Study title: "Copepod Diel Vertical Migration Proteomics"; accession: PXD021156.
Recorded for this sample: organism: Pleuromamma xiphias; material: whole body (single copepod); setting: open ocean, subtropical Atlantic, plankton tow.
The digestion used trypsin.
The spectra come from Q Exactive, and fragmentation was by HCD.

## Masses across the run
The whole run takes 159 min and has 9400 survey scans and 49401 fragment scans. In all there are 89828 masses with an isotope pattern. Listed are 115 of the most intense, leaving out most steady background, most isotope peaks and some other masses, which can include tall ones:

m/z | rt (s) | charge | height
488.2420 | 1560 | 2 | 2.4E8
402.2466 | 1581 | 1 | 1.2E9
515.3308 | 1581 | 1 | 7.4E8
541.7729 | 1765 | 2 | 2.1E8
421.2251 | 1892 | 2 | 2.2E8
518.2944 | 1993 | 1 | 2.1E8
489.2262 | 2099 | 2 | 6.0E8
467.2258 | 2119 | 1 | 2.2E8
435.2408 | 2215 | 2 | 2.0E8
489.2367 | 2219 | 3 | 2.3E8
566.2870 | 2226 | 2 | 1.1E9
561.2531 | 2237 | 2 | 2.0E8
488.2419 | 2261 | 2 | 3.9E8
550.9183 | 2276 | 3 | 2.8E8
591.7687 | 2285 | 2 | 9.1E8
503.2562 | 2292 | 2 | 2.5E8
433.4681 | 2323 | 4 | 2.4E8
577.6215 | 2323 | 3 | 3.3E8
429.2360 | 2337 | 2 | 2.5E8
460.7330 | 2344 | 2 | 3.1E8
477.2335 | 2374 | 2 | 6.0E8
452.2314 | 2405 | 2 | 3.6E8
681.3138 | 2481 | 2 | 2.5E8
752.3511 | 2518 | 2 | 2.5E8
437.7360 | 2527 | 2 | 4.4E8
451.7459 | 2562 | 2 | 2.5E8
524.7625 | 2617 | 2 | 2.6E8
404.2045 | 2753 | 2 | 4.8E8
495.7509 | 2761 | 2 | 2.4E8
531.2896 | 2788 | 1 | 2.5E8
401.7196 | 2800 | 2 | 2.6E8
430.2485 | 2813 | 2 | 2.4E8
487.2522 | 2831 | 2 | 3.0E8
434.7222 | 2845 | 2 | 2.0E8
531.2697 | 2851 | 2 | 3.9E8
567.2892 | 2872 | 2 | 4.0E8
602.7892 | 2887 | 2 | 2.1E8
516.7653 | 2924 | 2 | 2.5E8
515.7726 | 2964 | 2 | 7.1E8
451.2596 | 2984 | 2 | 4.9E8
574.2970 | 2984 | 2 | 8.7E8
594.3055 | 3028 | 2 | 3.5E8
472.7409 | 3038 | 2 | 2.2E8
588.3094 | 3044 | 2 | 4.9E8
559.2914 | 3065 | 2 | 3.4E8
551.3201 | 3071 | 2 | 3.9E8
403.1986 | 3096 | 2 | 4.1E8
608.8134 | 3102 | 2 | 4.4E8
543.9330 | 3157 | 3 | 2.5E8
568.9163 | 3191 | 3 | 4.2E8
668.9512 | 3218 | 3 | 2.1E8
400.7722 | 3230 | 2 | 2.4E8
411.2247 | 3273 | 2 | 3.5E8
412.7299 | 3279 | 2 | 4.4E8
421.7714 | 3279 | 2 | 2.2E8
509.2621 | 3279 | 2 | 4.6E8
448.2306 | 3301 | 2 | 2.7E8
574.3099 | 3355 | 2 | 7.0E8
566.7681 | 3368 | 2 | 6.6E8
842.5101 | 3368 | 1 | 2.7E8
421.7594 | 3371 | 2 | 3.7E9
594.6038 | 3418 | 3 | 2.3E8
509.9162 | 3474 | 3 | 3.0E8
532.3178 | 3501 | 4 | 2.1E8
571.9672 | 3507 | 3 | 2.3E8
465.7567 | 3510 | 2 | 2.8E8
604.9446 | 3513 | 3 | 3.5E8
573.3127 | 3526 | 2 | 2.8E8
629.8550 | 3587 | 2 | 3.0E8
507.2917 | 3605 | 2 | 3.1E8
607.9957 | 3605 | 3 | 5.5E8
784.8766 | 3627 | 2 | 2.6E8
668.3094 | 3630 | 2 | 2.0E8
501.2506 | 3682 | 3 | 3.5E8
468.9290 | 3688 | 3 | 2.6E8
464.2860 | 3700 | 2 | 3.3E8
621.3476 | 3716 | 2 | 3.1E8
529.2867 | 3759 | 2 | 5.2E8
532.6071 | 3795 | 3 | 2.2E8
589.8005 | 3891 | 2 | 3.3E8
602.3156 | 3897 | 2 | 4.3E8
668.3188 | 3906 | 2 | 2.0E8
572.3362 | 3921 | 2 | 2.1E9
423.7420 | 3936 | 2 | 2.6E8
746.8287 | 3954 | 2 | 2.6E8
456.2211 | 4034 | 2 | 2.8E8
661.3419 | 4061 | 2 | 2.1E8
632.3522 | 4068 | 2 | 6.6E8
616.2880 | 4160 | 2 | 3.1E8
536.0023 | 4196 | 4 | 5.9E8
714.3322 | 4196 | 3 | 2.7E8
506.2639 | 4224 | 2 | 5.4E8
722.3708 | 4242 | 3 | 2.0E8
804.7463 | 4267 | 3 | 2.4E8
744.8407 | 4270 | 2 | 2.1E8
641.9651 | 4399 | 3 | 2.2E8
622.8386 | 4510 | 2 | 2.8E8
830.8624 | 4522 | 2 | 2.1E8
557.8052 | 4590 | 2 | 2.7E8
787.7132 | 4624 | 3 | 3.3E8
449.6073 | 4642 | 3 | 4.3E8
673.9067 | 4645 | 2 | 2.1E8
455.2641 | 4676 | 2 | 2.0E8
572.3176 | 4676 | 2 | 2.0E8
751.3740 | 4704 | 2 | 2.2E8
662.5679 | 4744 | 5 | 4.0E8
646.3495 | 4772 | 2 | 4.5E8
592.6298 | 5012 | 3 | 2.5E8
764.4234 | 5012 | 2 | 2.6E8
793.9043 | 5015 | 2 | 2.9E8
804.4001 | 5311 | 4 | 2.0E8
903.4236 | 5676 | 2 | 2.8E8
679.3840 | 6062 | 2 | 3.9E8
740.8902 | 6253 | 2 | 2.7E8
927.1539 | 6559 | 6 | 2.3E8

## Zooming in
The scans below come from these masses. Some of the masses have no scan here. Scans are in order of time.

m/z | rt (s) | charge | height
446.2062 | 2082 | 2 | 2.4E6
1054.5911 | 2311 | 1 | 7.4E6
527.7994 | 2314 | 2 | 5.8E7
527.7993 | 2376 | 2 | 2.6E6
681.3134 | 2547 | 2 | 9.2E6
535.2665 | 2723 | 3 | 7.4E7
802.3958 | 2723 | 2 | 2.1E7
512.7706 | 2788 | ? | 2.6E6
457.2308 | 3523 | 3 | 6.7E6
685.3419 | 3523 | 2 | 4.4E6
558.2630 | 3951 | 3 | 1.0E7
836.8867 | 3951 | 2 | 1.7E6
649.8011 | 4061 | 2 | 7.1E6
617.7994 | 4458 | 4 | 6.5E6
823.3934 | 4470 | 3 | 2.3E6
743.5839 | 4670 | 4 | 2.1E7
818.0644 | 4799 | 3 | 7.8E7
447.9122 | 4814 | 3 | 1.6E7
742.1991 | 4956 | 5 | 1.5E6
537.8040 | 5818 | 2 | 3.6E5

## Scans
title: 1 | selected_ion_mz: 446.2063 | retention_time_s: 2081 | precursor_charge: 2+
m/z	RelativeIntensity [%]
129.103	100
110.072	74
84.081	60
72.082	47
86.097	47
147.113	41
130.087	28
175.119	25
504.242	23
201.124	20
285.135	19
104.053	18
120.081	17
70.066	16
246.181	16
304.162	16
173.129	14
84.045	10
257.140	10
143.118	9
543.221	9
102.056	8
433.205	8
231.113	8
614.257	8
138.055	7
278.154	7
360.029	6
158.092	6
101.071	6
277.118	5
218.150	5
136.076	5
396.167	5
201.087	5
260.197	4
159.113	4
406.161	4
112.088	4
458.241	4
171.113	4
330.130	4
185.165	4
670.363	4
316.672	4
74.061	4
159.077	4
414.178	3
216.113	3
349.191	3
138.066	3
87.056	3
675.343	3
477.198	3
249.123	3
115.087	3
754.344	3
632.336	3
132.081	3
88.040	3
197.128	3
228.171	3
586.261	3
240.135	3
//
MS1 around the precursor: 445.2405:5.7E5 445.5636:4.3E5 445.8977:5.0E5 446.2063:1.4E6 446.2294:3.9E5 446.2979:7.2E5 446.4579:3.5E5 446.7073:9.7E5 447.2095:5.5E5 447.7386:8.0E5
Peak annotations: 147.113 is y1 +K; 278.154 is y2 +M; 349.191 is y3 +A; 754.344 is y6 +FEE; 285.135 is b2 +HF; 414.178 is b3 +E; 543.221 is b4 +E; 614.257 is b5 +A; 129.103 is y1-H2O; 130.087 is y1-NH3; 396.167 is b3-H2O; 257.140 is a2; 586.261 is a5; 330.130 is internal-EEA; 406.161 is internal-FEE; 477.198 is internal-FEEA; 84.045 is imm. E-H2O; 84.081 is imm. K-NH3; 102.056 is imm. E; 104.053 is imm. M; 110.072 is imm. H; 120.081 is imm. F
Top hit: HFEEAMK (prob. 99%)

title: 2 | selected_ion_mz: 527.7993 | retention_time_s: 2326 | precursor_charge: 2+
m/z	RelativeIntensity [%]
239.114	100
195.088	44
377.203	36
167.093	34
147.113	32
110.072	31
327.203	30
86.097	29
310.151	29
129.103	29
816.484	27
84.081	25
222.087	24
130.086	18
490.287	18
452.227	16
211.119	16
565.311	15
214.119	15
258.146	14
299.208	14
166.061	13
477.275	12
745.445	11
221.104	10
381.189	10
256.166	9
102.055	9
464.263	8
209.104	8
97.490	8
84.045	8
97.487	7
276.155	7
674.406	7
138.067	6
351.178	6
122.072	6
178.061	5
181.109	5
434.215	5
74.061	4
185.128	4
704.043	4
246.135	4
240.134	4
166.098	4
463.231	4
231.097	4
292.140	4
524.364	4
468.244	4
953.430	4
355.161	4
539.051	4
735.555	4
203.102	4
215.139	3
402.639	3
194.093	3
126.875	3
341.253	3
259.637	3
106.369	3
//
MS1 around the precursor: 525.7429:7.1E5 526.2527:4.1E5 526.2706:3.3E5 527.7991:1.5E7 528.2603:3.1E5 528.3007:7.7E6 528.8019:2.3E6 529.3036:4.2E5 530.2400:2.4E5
Peak annotations: 147.113 is y1 +K; 276.155 is y2 +E; 377.203 is y3 +T; 490.287 is y4 +I; 674.406 is y6 +AI; 745.445 is y7 +A; 816.484 is y8 +A; 477.275 is y9^2 +H; 239.114 is b2 +TH; 310.151 is b3 +A; 381.189 is b4 +A; 452.227 is b5 +A; 565.311 is b6 +I; 129.103 is y1-H2O; 130.086 is y1-NH3; 258.146 is y2-H2O; 221.104 is b2-H2O; 292.140 is b3-H2O; 434.215 is b5-H2O; 74.061 is a1; 211.119 is a2; 181.109 is internal-HA-CO; 185.128 is internal-AI; 203.102 is internal-TE-CO; 209.104 is internal-HA; 214.119 is internal-AAA; 215.139 is internal-IT; 231.097 is internal-TE; 256.166 is internal-AAI; 327.203 is internal-AAAI; 351.178 is internal-HAAA; 84.045 is imm. E-H2O; 84.081 is imm. K-NH3; 86.097 is imm. L/I; 102.055 is imm. E; 110.072 is imm. H
Top hit: THAAAIITEK (prob. 99%)

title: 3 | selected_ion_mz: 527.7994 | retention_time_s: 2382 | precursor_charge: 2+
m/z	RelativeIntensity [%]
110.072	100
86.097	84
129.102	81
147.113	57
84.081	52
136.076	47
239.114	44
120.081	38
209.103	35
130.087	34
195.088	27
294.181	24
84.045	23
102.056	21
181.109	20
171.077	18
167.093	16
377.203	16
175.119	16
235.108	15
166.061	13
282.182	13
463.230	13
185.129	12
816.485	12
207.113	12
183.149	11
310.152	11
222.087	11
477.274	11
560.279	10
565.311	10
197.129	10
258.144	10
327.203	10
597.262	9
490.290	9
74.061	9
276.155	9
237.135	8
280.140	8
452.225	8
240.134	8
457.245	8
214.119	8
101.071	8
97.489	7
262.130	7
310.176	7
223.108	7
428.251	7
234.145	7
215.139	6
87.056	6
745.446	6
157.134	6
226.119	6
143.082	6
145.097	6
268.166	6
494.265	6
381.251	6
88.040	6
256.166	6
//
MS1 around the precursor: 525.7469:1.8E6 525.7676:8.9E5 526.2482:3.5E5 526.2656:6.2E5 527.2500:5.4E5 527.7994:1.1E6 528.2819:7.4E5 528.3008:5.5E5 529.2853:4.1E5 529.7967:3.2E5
Same precursor as scan 2. Recurring here: scan 2's b6, y1, y2, y3, y4, y7, y8 and y9^2.
Peak annotations: 147.113 is y1 +K; 276.155 is y2 +E; 377.203 is y3 +T; 490.290 is y4 +I; 745.446 is y7 +AAI; 816.485 is y8 +A; 477.274 is y9^2 +H; 239.114 is b2 +TH; 310.152 is b3 +A; 452.225 is b5 +AA; 565.311 is b6 +I; 129.102 is y1-H2O; 130.087 is y1-NH3; 258.144 is y2-H2O; 74.061 is a1; 214.119 is internal-AAA; 256.166 is internal-AAI; 280.140 is internal-HAA; 327.203 is internal-AAAI; 84.045 is imm. E-H2O; 84.081 is imm. K-NH3; 86.097 is imm. L/I; 102.056 is imm. E; 110.072 is imm. H
Top hit: THAAAIITEK (prob. 99%)

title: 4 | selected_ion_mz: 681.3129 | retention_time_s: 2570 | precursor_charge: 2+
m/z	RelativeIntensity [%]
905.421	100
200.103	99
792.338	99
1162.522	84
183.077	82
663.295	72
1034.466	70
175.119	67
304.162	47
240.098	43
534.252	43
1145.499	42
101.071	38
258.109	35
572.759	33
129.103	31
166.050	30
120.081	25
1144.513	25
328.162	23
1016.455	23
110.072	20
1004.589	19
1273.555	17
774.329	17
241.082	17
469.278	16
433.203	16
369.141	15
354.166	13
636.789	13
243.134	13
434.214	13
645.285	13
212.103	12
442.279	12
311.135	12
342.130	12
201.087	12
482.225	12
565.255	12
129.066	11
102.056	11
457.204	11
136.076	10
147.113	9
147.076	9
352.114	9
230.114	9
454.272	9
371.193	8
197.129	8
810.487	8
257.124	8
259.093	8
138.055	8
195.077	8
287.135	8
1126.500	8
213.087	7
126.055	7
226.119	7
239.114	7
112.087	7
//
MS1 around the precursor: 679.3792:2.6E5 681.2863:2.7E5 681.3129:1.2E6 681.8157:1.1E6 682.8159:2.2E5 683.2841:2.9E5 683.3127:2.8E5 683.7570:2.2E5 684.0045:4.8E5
Peak annotations: 175.119 is y1 +R; 304.162 is y2 +E; 433.203 is y3 +E; 534.252 is y4 +T; 663.295 is y5 +E; 792.338 is y6 +E; 905.421 is y7 +L; 1034.466 is y8 +E; 1162.522 is y9 +Q; 200.103 is b2 +AQ; 328.162 is b3 +Q; 457.204 is b4 +E; 287.135 is y2-NH3; 645.285 is y5-H2O; 774.329 is y6-H2O; 1016.455 is y8-H2O; 1144.513 is y9-H2O; 1145.499 is y9-NH3; 572.759 is y9-H2O^2; 1273.555 is y10-NH3; 636.789 is y10-H2O^2; 183.077 is b2-NH3; 311.135 is b3-NH3; 230.114 is internal-QE-CO; 240.098 is internal-QE-H2O; 241.082 is internal-EE-H2O; 243.134 is internal-EL; 257.124 is internal-QQ; 258.109 is internal-QE; 259.093 is internal-EE; 371.193 is internal-QEL; 101.071 is imm. Q; 102.056 is imm. E; 112.087 is imm. R-NH3
Top hit: AQQELEETEER (prob. 99%)

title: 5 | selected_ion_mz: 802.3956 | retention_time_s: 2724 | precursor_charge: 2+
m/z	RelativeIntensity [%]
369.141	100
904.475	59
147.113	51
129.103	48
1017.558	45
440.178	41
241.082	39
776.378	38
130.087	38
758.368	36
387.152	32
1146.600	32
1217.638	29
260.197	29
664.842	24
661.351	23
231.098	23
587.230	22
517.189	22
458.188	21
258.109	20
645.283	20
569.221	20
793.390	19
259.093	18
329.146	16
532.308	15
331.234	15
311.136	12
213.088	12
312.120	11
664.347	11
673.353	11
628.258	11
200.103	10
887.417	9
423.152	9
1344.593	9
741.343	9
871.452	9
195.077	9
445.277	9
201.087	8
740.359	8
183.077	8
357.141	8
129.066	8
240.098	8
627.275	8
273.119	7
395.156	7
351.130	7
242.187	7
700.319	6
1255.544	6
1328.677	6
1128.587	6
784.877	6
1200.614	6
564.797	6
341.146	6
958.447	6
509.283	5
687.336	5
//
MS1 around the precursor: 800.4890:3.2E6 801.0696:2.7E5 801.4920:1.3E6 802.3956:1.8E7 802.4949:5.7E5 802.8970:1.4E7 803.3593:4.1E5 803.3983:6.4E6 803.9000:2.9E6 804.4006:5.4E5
Peak annotations: no ion series assigned
Top hit: no reliable match

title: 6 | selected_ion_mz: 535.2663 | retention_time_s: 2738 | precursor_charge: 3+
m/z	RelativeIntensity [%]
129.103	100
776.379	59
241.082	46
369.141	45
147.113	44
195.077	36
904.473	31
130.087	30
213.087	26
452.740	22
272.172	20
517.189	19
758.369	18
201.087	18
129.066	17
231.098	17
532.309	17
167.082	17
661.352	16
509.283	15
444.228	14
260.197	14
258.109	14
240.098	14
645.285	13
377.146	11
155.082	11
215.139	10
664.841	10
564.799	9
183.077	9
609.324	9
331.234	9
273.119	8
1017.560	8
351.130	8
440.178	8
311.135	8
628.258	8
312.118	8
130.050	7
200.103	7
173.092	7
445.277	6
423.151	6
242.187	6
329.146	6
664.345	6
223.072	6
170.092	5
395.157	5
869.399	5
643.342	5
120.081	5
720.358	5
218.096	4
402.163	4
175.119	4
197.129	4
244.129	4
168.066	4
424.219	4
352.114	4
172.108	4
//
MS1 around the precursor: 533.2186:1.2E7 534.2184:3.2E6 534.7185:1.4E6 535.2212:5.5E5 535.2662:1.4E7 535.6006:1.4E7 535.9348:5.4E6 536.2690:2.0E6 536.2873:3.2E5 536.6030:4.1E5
Peak annotations: no ion series assigned
Top hit: unknown

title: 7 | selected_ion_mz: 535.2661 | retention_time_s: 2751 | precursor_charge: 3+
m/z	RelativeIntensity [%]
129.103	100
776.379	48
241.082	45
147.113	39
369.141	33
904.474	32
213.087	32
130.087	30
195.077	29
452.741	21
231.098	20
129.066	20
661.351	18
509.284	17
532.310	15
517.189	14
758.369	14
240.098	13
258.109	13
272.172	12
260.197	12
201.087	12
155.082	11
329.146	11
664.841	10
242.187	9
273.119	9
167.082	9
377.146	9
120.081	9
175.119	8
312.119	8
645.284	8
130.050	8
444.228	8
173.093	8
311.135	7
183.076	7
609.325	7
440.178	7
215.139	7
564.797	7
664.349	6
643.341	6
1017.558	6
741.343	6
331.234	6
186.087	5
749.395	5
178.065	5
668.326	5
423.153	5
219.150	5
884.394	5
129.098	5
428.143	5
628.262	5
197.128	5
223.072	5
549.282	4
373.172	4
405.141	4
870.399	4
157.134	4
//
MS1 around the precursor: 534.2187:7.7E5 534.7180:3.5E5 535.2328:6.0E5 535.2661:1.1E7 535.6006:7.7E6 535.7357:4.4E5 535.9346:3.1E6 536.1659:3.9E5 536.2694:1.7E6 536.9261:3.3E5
Peak annotations: no ion series assigned
Top hit: no peptide assigned

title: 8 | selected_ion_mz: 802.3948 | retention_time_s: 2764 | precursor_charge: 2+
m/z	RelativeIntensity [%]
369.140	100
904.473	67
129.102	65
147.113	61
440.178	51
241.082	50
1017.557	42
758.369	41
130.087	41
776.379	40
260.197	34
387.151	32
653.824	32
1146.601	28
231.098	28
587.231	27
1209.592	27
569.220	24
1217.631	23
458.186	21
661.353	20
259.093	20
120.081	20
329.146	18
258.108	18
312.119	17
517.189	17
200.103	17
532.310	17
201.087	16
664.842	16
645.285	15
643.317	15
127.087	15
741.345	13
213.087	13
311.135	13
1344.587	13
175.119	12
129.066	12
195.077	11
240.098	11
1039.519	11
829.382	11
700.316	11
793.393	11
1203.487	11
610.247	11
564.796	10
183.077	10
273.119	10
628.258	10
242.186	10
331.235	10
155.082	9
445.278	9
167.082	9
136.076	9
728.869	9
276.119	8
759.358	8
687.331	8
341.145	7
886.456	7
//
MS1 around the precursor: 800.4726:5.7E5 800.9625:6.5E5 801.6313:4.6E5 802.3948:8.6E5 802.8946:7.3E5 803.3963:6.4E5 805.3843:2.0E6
Peak annotations: no ion series assigned
Top hit: no reliable match

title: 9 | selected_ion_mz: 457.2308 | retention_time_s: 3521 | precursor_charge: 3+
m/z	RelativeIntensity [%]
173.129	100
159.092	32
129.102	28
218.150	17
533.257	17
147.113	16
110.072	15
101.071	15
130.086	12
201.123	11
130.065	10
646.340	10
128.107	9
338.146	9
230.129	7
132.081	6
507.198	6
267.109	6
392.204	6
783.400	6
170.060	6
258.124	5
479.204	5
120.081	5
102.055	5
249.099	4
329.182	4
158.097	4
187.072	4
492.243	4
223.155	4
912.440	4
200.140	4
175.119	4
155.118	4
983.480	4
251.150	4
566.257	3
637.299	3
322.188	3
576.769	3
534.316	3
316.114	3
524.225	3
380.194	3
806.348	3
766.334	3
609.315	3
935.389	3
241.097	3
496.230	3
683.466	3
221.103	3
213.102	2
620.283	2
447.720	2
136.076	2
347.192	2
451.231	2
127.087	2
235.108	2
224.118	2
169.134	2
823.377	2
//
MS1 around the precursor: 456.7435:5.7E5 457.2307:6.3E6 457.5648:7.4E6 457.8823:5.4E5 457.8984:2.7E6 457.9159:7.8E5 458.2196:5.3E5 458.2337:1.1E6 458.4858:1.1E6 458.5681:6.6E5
Peak annotations: 147.113 is y1 +K; 218.150 is y2 +A; 347.192 is y3 +E; 533.257 is y5 +GE; 646.340 is y6 +I; 783.400 is y7 +H; 392.204 is y7^2; 912.440 is y8 +E; 983.480 is y9 +A; 492.243 is y9^2; 201.123 is b2 +TV; 576.769 is b10^2; 129.102 is y1-H2O; 130.086 is y1-NH3; 200.140 is y2-H2O; 329.182 is y3-H2O; 258.124 is y5-H2O^2; 173.129 is a2; 451.231 is parent-H2O^3; 187.072 is internal-GE; 223.155 is internal-HI-CO; 249.099 is internal-EH-H2O; 251.150 is internal-HI; 267.109 is internal-EH; 316.114 is internal-GEE; 338.146 is internal-AEH; 380.194 is internal-EHI; 524.225 is internal-WAEH; 102.055 is imm. E; 110.072 is imm. H; 159.092 is imm. W
Top hit: TVWAEHIGEEAK (prob. 99%)

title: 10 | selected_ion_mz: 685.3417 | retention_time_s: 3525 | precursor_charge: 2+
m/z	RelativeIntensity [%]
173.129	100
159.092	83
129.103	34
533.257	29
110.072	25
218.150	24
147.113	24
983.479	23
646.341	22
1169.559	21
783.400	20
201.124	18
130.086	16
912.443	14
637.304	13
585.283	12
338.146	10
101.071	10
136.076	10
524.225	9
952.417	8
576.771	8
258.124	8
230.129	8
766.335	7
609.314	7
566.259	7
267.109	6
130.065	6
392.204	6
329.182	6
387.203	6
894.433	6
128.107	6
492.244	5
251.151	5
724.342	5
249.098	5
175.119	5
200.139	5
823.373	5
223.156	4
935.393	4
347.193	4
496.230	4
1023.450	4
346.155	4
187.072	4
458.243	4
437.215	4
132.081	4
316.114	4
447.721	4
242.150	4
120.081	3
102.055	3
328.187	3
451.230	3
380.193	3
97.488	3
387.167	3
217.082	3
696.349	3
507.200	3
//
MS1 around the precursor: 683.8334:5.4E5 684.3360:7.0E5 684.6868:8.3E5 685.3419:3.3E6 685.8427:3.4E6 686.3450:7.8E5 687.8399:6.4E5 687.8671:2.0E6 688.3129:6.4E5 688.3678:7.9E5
Same neutral mass as scan 9, in a different charge state and at about the same time. The peaks in common include that scan's y3, y5, y6, y7, y7^2, y8, y9 and y9^2.
Peak annotations: 147.113 is y1 +K; 218.150 is y2 +A; 347.193 is y3 +E; 533.257 is y5 +GE; 646.341 is y6 +I; 783.400 is y7 +H; 392.204 is y7^2; 912.443 is y8 +E; 983.479 is y9 +A; 492.244 is y9^2; 1169.559 is y10 +W; 585.283 is y10^2; 201.124 is b2 +TV; 387.203 is b3 +W; 458.243 is b4 +A; 724.342 is b6 +EH; 576.771 is b10^2; 129.103 is y1-H2O; 130.086 is y1-NH3; 200.139 is y2-H2O; 329.182 is y3-H2O; 173.129 is a2; 696.349 is a6; 187.072 is internal-GE; 223.156 is internal-HI-CO; 230.129 is internal-WA-CO; 249.098 is internal-EH-H2O; 251.151 is internal-HI; 258.124 is internal-WA; 267.109 is internal-EH; 316.114 is internal-GEE; 338.146 is internal-AEH; 380.193 is internal-EHI; 387.167 is internal-WAE; 437.215 is internal-EHIG; 451.230 is internal-AEHI; 524.225 is internal-WAEH; 102.055 is imm. E; 110.072 is imm. H; 159.092 is imm. W
Top hit: TVWAEHIGEEAK (prob. 99%)

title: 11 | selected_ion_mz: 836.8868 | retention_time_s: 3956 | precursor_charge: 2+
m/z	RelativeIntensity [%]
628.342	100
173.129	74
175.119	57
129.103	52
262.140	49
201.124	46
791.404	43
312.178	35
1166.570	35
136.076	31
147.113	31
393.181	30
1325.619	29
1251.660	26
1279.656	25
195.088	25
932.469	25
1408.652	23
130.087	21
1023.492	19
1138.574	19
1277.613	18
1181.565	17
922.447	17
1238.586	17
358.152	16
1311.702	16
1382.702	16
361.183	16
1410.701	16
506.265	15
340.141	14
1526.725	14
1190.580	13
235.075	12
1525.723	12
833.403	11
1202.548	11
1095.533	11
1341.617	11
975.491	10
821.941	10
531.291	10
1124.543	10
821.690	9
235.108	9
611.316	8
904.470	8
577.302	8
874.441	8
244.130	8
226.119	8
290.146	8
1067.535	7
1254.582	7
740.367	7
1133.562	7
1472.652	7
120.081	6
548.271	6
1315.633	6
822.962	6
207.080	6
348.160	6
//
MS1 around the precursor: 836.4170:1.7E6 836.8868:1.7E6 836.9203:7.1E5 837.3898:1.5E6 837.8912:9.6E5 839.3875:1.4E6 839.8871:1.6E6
Peak annotations: 175.119 is y1 +R; 312.178 is y2 +H; 740.367 is y6; 1202.548 is y10; 1315.633 is y11 +I; 195.088 is b2 +HG; 358.152 is b3 +Y; 340.141 is b3-H2O; 120.081 is imm. F; 136.076 is imm. Y
Top hit: HGYIGEFEVVDDHR (prob. 90%)

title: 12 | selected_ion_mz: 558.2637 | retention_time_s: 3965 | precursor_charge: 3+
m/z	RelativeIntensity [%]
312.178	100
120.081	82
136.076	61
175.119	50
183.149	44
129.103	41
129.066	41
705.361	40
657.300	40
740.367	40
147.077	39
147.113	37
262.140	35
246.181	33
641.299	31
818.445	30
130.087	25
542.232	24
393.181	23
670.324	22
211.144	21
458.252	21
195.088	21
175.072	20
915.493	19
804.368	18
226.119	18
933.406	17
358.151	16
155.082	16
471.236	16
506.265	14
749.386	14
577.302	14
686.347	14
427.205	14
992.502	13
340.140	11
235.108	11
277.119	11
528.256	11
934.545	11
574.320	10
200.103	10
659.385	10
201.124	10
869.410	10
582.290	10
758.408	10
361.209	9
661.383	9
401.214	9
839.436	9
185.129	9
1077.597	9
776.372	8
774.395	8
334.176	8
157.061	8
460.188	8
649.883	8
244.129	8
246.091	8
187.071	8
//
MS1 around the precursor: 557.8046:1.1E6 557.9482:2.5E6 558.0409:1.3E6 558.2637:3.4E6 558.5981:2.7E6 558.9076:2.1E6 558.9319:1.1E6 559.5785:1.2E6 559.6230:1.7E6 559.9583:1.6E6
Same neutral mass as scan 11, at another charge and at about the same time. The peaks in common include scan 11's b2, b3, y1, y2 and y6.
Peak annotations: 175.119 is y1 +R; 312.178 is y2 +H; 427.205 is y3 +D; 542.232 is y4 +D; 641.299 is y5 +V; 740.367 is y6 +V; 869.410 is y7 +E; 195.088 is b2 +HG; 358.151 is b3 +Y; 471.236 is b4 +I; 528.256 is b5 +G; 657.300 is b6 +E; 804.368 is b7 +F; 933.406 is b8 +E; 340.140 is b3-H2O; 776.372 is a7; 187.071 is internal-GE; 277.119 is internal-EF; 334.176 is internal-GYI; 120.081 is imm. F; 136.076 is imm. Y
Top hit: HGYIGEFEVVDDHR (prob. 99%)

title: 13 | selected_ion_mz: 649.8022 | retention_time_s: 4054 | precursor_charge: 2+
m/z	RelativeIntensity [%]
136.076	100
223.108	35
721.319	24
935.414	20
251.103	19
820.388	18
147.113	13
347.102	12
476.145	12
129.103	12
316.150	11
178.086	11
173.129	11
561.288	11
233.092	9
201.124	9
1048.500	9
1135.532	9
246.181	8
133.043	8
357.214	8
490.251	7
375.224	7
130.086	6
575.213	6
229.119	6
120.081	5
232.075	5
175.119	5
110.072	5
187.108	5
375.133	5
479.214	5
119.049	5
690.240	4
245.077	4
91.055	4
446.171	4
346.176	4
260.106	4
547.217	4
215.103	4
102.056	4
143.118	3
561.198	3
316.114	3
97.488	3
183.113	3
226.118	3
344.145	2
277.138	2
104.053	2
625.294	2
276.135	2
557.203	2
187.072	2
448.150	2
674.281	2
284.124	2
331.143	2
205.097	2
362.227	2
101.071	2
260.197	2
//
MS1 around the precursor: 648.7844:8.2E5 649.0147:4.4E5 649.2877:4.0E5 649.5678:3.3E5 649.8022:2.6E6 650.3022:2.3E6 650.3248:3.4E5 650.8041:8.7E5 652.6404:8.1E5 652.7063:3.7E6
Peak annotations: 147.113 is y1 +K; 246.181 is y2 +V; 375.224 is y3 +E; 490.251 is y4 +D; 561.288 is y5 +A; 721.319 is y6 +C[Carbamidomethyl]; 820.388 is y7 +V; 935.414 is y8 +D; 1048.500 is y9 +L; 1135.532 is y10 +S; 251.103 is b2 +YS; 479.214 is b4 +LD; 129.103 is y1-H2O; 130.086 is y1-NH3; 357.214 is y3-H2O; 233.092 is b2-H2O; 346.176 is b3-H2O; 223.108 is a2; 173.129 is internal-SL-CO; 183.113 is internal-SL-H2O; 187.072 is internal-AD; 187.108 is internal-DV-CO; 201.124 is internal-SL; 215.103 is internal-DV; 229.119 is internal-LD; 232.075 is internal-C[Carbamidomethyl]A; 245.077 is internal-DE; 260.106 is internal-VC[Carbamidomethyl]; 316.114 is internal-ADE; 316.150 is internal-SLD; 331.143 is internal-VC[Carbamidomethyl]A; 344.145 is internal-DEV; 347.102 is internal-C[Carbamidomethyl]AD; 375.133 is internal-DVC[Carbamidomethyl]; 446.171 is internal-DVC[Carbamidomethyl]A; 476.145 is internal-C[Carbamidomethyl]ADE; 102.056 is imm. E; 133.043 is imm. C(cam); 136.076 is imm. Y
Top hit: YSLDVC[Carbamidomethyl]ADEVK (prob. 99%)

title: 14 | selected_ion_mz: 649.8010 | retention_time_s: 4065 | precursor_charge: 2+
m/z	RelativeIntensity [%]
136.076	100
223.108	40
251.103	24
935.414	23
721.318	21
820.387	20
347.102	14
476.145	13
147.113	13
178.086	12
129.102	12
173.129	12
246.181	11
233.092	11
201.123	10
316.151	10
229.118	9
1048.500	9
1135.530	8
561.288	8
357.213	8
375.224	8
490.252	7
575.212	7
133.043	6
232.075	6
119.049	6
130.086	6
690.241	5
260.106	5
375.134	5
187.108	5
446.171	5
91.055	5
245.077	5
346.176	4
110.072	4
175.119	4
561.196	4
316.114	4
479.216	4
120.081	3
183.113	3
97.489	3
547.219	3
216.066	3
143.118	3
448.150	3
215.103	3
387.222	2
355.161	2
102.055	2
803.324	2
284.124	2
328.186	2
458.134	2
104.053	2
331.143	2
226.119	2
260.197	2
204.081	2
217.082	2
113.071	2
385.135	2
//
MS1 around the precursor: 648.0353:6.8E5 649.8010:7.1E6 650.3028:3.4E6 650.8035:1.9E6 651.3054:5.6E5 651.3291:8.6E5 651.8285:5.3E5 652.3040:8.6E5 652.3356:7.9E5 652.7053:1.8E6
The same precursor as scan 13 and at about the same time. Shared peaks include that scan's y3, y4, y5, y6, y7, y8, y9 and y10.
Peak annotations: 147.113 is y1 +K; 246.181 is y2 +V; 375.224 is y3 +E; 490.252 is y4 +D; 561.288 is y5 +A; 721.318 is y6 +C[Carbamidomethyl]; 820.387 is y7 +V; 935.414 is y8 +D; 1048.500 is y9 +L; 1135.530 is y10 +S; 251.103 is b2 +YS; 479.216 is b4 +LD; 129.102 is y1-H2O; 130.086 is y1-NH3; 357.213 is y3-H2O; 233.092 is b2-H2O; 346.176 is b3-H2O; 223.108 is a2; 173.129 is internal-SL-CO; 183.113 is internal-SL-H2O; 187.108 is internal-DV-CO; 201.123 is internal-SL; 204.081 is internal-C[Carbamidomethyl]A-CO; 215.103 is internal-DV; 217.082 is internal-DE-CO; 229.118 is internal-LD; 232.075 is internal-C[Carbamidomethyl]A; 245.077 is internal-DE; 260.106 is internal-VC[Carbamidomethyl]; 316.114 is internal-ADE; 316.151 is internal-SLD; 328.186 is internal-LDV; 331.143 is internal-VC[Carbamidomethyl]A; 347.102 is internal-C[Carbamidomethyl]AD; 375.134 is internal-DVC[Carbamidomethyl]; 446.171 is internal-DVC[Carbamidomethyl]A; 476.145 is internal-C[Carbamidomethyl]ADE; 102.055 is imm. E; 133.043 is imm. C(cam); 136.076 is imm. Y
Top hit: YSLDVC[Carbamidomethyl]ADEVK (prob. 99%)

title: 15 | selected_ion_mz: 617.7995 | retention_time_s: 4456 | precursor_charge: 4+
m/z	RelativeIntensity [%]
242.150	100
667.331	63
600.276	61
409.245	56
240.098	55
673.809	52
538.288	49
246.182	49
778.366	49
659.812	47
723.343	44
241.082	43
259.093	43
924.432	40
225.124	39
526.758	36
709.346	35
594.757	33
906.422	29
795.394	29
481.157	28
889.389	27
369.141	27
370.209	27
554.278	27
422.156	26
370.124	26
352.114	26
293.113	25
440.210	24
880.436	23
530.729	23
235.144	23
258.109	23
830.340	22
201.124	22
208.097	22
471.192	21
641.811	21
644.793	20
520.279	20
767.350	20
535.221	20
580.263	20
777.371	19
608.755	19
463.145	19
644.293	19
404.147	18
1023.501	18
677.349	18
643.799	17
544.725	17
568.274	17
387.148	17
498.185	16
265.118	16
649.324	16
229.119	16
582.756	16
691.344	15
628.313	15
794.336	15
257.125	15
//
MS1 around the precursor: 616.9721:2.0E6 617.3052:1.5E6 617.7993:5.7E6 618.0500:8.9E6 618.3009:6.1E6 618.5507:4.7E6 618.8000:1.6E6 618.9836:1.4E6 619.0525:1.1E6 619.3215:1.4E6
Peak annotations: 1023.501 is y8; 777.371 is y12^2; 242.150 is b2 +LQ; 370.209 is b3 +Q; 526.758 is b8^2; 600.276 is b9^2 +M[Oxidation]; 673.809 is b10^2 +F; 723.343 is b11^2 +V; 201.124 is y2-NH3; 225.124 is b2-NH3; 404.147 is internal-EEY-H2O; 422.156 is internal-EEY
Top hit: LQQFFNHHM[Oxidation]FVLE[Methyl]QEEYAK (prob. 30%)

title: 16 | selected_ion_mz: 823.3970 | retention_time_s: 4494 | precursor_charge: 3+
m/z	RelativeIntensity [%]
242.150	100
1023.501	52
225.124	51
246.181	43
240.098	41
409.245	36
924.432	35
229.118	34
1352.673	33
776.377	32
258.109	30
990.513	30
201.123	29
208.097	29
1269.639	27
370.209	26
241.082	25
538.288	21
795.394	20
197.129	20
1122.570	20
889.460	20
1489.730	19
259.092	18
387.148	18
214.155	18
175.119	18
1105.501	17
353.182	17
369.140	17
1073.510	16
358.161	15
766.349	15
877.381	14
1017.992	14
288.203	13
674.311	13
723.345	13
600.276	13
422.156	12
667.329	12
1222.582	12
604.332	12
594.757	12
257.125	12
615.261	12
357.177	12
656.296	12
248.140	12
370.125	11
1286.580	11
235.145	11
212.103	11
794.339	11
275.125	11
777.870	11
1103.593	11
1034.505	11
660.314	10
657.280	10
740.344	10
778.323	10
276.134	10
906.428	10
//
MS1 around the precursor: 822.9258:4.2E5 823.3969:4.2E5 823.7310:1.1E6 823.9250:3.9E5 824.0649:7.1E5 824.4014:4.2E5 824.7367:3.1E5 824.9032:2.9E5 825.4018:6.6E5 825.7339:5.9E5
Peak annotations: 1023.501 is y8; 1122.570 is y9 +V; 1269.639 is y10 +F; 242.150 is b2 +LQ; 370.209 is b3 +Q; 600.276 is b9^2; 723.345 is b11^2 +FV; 201.123 is y2-NH3; 1352.673 is y11-CH4SO; 1489.730 is y12-CH4SO; 1105.501 is y17-NH3^2; 225.124 is b2-NH3; 353.182 is b3-NH3; 1034.505 is b8-H2O; 214.155 is a2; 422.156 is internal-EEY
Top hit: LQQFFNHHM[Oxidation]FVLE[Methyl]QEEYAK (prob. 15%); LQQFFNHHM[Oxidation]FVLEQEE[Methyl]YAK (prob. 10%); LQQFFNHHM[Oxidation]FVLEQE[Methyl]EYAK (prob. 10%)
Positional isomers that this scan does not fully resolve.

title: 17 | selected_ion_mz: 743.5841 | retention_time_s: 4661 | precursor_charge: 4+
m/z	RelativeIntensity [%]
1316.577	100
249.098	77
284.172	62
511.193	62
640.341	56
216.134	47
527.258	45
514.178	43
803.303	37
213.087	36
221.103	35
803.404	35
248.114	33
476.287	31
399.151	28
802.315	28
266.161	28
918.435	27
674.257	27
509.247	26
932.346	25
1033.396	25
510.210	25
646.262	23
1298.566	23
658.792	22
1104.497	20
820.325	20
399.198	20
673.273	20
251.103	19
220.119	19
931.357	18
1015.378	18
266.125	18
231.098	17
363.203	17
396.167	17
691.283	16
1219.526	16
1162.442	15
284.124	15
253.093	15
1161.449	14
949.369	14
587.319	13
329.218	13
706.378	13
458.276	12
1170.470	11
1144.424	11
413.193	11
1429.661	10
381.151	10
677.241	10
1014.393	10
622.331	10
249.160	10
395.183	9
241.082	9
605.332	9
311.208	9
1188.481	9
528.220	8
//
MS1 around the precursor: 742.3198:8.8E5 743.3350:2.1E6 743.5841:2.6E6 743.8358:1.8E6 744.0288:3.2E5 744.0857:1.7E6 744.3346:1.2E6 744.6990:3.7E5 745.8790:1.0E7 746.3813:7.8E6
Peak annotations: no ion series assigned
Top hit: unknown

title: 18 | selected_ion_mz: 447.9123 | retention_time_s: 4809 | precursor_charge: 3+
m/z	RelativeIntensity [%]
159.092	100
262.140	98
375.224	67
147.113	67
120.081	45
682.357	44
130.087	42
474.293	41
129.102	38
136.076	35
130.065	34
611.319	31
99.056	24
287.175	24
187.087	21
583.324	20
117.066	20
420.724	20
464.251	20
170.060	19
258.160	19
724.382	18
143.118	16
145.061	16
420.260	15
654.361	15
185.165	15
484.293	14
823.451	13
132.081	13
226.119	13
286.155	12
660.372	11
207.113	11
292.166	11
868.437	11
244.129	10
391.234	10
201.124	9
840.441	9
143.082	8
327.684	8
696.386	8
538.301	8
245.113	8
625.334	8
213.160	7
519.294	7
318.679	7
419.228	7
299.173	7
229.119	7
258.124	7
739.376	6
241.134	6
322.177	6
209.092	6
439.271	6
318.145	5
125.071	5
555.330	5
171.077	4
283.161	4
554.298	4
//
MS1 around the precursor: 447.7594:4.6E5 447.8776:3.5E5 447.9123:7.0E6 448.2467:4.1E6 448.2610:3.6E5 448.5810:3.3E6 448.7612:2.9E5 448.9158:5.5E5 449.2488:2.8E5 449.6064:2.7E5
Peak annotations: 147.113 is y1 +K; 375.224 is y3 +EV; 474.293 is y4 +V; 868.437 is b7; 129.102 is y1-H2O; 130.087 is y1-NH3; 286.155 is y5-H2O^2; 840.441 is a7
Top hit: KVM[Oxidation]HLQDVEVK (prob. 25%)

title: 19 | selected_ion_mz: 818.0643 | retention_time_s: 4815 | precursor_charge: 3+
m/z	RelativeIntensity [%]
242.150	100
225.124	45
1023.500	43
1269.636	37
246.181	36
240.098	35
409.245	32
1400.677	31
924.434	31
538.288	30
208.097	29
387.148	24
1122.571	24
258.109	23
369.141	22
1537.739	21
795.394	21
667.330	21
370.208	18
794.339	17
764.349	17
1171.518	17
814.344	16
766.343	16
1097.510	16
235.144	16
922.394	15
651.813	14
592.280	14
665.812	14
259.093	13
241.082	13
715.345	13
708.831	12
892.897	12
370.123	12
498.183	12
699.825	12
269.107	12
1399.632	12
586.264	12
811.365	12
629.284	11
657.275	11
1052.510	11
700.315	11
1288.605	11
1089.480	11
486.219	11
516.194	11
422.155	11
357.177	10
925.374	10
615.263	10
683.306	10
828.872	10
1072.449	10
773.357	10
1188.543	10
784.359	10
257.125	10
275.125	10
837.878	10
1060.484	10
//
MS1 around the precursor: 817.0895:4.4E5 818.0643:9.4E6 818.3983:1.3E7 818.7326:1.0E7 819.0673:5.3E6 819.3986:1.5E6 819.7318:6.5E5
Peak annotations: 1023.500 is y8; 1122.571 is y9 +V; 1269.636 is y10 +F; 1400.677 is y11 +M; 1537.739 is y12 +H; 242.150 is b2 +LQ; 370.208 is b3 +Q; 1052.510 is b8; 592.280 is b9^2 +M; 665.812 is b10^2 +F; 715.345 is b11^2 +V; 764.349 is y6-NH3; 1097.510 is y17-NH3^2; 225.124 is b2-NH3
Top hit: LQQFFNHHMFVLEQE[Methyl]EYAK (prob. 15%); LQQFFNHHMFVLEQEE[Methyl]YAK (prob. 15%)
Positional isomers that this scan does not fully resolve.

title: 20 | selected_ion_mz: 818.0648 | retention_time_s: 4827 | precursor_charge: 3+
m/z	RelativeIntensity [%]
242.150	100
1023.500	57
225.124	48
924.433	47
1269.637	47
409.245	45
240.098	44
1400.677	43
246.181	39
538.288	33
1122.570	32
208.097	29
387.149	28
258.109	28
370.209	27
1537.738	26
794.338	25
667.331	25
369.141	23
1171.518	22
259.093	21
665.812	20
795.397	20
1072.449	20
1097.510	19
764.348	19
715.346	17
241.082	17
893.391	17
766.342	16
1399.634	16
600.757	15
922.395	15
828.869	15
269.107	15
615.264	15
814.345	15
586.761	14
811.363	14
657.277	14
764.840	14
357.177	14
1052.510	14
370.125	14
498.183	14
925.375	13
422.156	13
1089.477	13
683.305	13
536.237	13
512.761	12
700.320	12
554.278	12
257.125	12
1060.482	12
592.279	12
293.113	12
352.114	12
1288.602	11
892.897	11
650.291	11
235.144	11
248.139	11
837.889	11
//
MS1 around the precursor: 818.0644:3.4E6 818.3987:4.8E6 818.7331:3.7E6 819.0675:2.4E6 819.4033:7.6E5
Peak annotations: 1023.500 is y8; 1122.570 is y9 +V; 1269.637 is y10 +F; 1400.677 is y11 +M; 1537.738 is y12 +H; 242.150 is b2 +LQ; 370.209 is b3 +Q; 1052.510 is b8; 592.279 is b9^2 +M; 665.812 is b10^2 +F; 715.346 is b11^2 +V; 764.348 is y6-NH3; 893.391 is y7-NH3; 1097.510 is y17-NH3^2; 225.124 is b2-NH3; 536.237 is internal-FNHH
Top hit: LQQFFNHHMFVLEQE[Methyl]EYAK (prob. 20%); LQQFFNHHMFVLEQEE[Methyl]YAK (prob. 20%)
Positional isomers that this scan does not fully resolve.

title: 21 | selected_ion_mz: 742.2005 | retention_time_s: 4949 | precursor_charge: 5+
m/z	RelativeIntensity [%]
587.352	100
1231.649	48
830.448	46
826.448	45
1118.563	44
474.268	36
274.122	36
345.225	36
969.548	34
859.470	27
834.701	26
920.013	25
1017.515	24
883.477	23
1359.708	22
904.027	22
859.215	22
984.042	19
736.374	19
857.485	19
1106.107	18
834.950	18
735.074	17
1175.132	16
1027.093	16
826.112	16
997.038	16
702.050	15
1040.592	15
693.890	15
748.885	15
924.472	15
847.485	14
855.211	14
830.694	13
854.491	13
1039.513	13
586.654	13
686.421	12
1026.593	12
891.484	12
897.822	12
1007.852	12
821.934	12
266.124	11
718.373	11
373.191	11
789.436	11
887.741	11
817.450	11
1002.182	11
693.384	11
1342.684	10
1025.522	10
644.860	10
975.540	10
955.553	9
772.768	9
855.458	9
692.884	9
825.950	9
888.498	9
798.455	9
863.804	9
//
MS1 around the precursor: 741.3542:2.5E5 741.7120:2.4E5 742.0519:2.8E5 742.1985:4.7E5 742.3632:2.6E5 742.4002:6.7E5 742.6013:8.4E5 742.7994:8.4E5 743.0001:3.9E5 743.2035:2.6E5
Peak annotations: 345.225 is y3 +GIR; 474.268 is y4 +E; 587.352 is y5 +L; 686.421 is y6 +V; 857.485 is y8 +NG; 1017.515 is y9 +C[Carbamidomethyl]; 1118.563 is y10 +T; 1231.649 is y11 +L; 1359.708 is y12 +Q; 748.885 is y13^2 +H; 274.122 is b2 +C[Carbamidomethyl]I; 373.191 is b3 +V; 644.860 is b11^2; 830.448 is b14^2 +E[Methyl]VE; 984.042 is b17^2 +PPL; 1040.592 is b18^2 +I; 1106.107 is b19^2 +M; 826.112 is b21^3 +HQ; 863.804 is b22^3 +L; 1007.852 is b26^3; 1342.684 is y12-NH3; 821.934 is b14-NH3^2; 266.124 is internal-HQ; 826.448 is b21^3 13C
Top hit: C[Carbamidomethyl]IVPNTHKKPIE[Methyl]VEPPLIMHQLTC[Carbamidomethyl]NGVLEGIR (prob. 35%); C[Carbamidomethyl]IVPNTHKKPIEVE[Methyl]PPLIMHQLTC[Carbamidomethyl]NGVLEGIR (prob. 35%); C[Carbamidomethyl]IVPNTHK[Methyl]KPIEVEPPLIMHQLTC[Carbamidomethyl]NGVLEGIR (prob. 5%); C[Carbamidomethyl]IVPNTHKK[Methyl]PIEVEPPLIMHQLTC[Carbamidomethyl]NGVLEGIR (prob. 5%)
Positional isomers that this scan does not fully resolve.

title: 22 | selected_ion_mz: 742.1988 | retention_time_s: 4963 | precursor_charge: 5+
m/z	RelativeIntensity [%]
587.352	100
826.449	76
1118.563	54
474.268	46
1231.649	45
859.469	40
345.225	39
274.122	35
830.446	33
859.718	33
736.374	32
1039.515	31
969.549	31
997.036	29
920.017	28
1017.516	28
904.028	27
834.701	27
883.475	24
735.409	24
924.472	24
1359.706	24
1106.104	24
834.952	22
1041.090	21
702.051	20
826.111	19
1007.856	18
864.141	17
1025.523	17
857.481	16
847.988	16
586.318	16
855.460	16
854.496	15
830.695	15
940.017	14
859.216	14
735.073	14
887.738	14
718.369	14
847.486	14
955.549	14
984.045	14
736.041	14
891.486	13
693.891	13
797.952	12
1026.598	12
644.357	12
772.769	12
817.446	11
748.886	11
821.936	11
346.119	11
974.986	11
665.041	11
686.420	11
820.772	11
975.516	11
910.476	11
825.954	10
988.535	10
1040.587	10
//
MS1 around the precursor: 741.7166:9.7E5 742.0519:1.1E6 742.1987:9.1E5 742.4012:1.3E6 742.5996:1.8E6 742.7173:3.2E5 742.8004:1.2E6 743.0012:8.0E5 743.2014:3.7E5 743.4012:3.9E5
Peak annotations: 345.225 is y3 +GIR; 474.268 is y4 +E; 587.352 is y5 +L; 686.420 is y6 +V; 857.481 is y8 +NG; 1017.516 is y9 +C[Carbamidomethyl]; 1118.563 is y10 +T; 1231.649 is y11 +L; 1359.706 is y12 +Q; 748.886 is y13^2 +H; 274.122 is b2 +C[Carbamidomethyl]I; 830.446 is b14^2; 586.318 is b15^3 +P; 984.045 is b17^2 +PL; 1040.587 is b18^2 +I; 1106.104 is b19^2 +M; 826.111 is b21^3 +HQ; 1007.856 is b26^3; 821.936 is b14-NH3^2; 1041.090 is b18^2 13C
Top hit: C[Carbamidomethyl]IVPNTHKKPIE[Methyl]VEPPLIMHQLTC[Carbamidomethyl]NGVLEGIR (prob. 10%); C[Carbamidomethyl]IVPNTHKKPIEVE[Methyl]PPLIMHQLTC[Carbamidomethyl]NGVLEGIR (prob. 10%); C[Carbamidomethyl]IVPNTHK[Methyl]KPIEVEPPLIMHQLTC[Carbamidomethyl]NGVLEGIR (prob. 5%); C[Carbamidomethyl]IVPNTHKK[Methyl]PIEVEPPLIMHQLTC[Carbamidomethyl]NGVLEGIR (prob. 5%)
Positional isomers that this scan does not fully resolve.

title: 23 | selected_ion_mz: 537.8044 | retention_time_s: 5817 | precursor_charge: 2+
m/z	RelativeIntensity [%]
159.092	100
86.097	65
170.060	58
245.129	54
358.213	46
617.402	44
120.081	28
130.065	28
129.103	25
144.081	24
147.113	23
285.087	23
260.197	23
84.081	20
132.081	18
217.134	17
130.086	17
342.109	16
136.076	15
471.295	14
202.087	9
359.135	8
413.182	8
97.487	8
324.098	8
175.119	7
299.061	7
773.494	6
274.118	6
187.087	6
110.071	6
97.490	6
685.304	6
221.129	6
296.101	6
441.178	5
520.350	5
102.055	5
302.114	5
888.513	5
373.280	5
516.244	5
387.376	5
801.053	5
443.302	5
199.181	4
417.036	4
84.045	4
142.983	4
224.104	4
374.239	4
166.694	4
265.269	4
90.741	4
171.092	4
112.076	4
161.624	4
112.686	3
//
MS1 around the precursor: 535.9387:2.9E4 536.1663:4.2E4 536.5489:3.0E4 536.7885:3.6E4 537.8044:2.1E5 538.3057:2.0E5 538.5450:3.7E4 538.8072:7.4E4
Peak annotations: 147.113 is y1 +K; 260.197 is y2 +L; 373.280 is y3 +I; 520.350 is y4 +F; 617.402 is y5 +P; 773.494 is y7 +GV; 888.513 is y8 +D; 302.114 is b2 +WD; 359.135 is b3 +G; 129.103 is y1-H2O; 130.086 is y1-NH3; 274.118 is a2; 358.213 is internal-PFI; 471.295 is internal-PFIL; 84.081 is imm. K-NH3; 86.097 is imm. L/I; 120.081 is imm. F; 159.092 is imm. W
Top hit: WDGVPFILK (prob. 99%)

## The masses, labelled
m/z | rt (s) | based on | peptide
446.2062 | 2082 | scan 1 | HFEEAMK
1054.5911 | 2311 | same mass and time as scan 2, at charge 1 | THAAAIITEK
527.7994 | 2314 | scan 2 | THAAAIITEK
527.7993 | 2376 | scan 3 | THAAAIITEK
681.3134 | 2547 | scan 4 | AQQELEETEER
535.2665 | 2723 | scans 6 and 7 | unlabelled
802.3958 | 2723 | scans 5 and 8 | unlabelled
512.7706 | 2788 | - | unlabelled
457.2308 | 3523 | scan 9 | TVWAEHIGEEAK
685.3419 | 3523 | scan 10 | TVWAEHIGEEAK
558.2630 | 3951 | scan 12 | HGYIGEFEVVDDHR
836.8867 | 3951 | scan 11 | HGYIGEFEVVDDHR
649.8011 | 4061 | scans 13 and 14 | YSLDVC[Carbamidomethyl]ADEVK
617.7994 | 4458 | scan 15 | LQQFFNHHM[Oxidation]FVLE[Methyl]QEEYAK (only a guess)
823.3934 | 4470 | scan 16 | LQQFFNHHM[Oxidation]FVLE[Methyl]QEEYAK (only a guess)
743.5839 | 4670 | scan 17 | unlabelled
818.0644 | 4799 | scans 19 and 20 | LQQFFNHHMFVLEQE[Methyl]EYAK (only a guess)
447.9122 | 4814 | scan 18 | KVM[Oxidation]HLQDVEVK (only a guess)
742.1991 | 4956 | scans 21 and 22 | C[Carbamidomethyl]IVPNTHKKPIE[Methyl]VEPPLIMHQLTC[Carbamidomethyl]NGVLEGIR (site uncertain)
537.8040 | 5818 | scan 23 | WDGVPFILK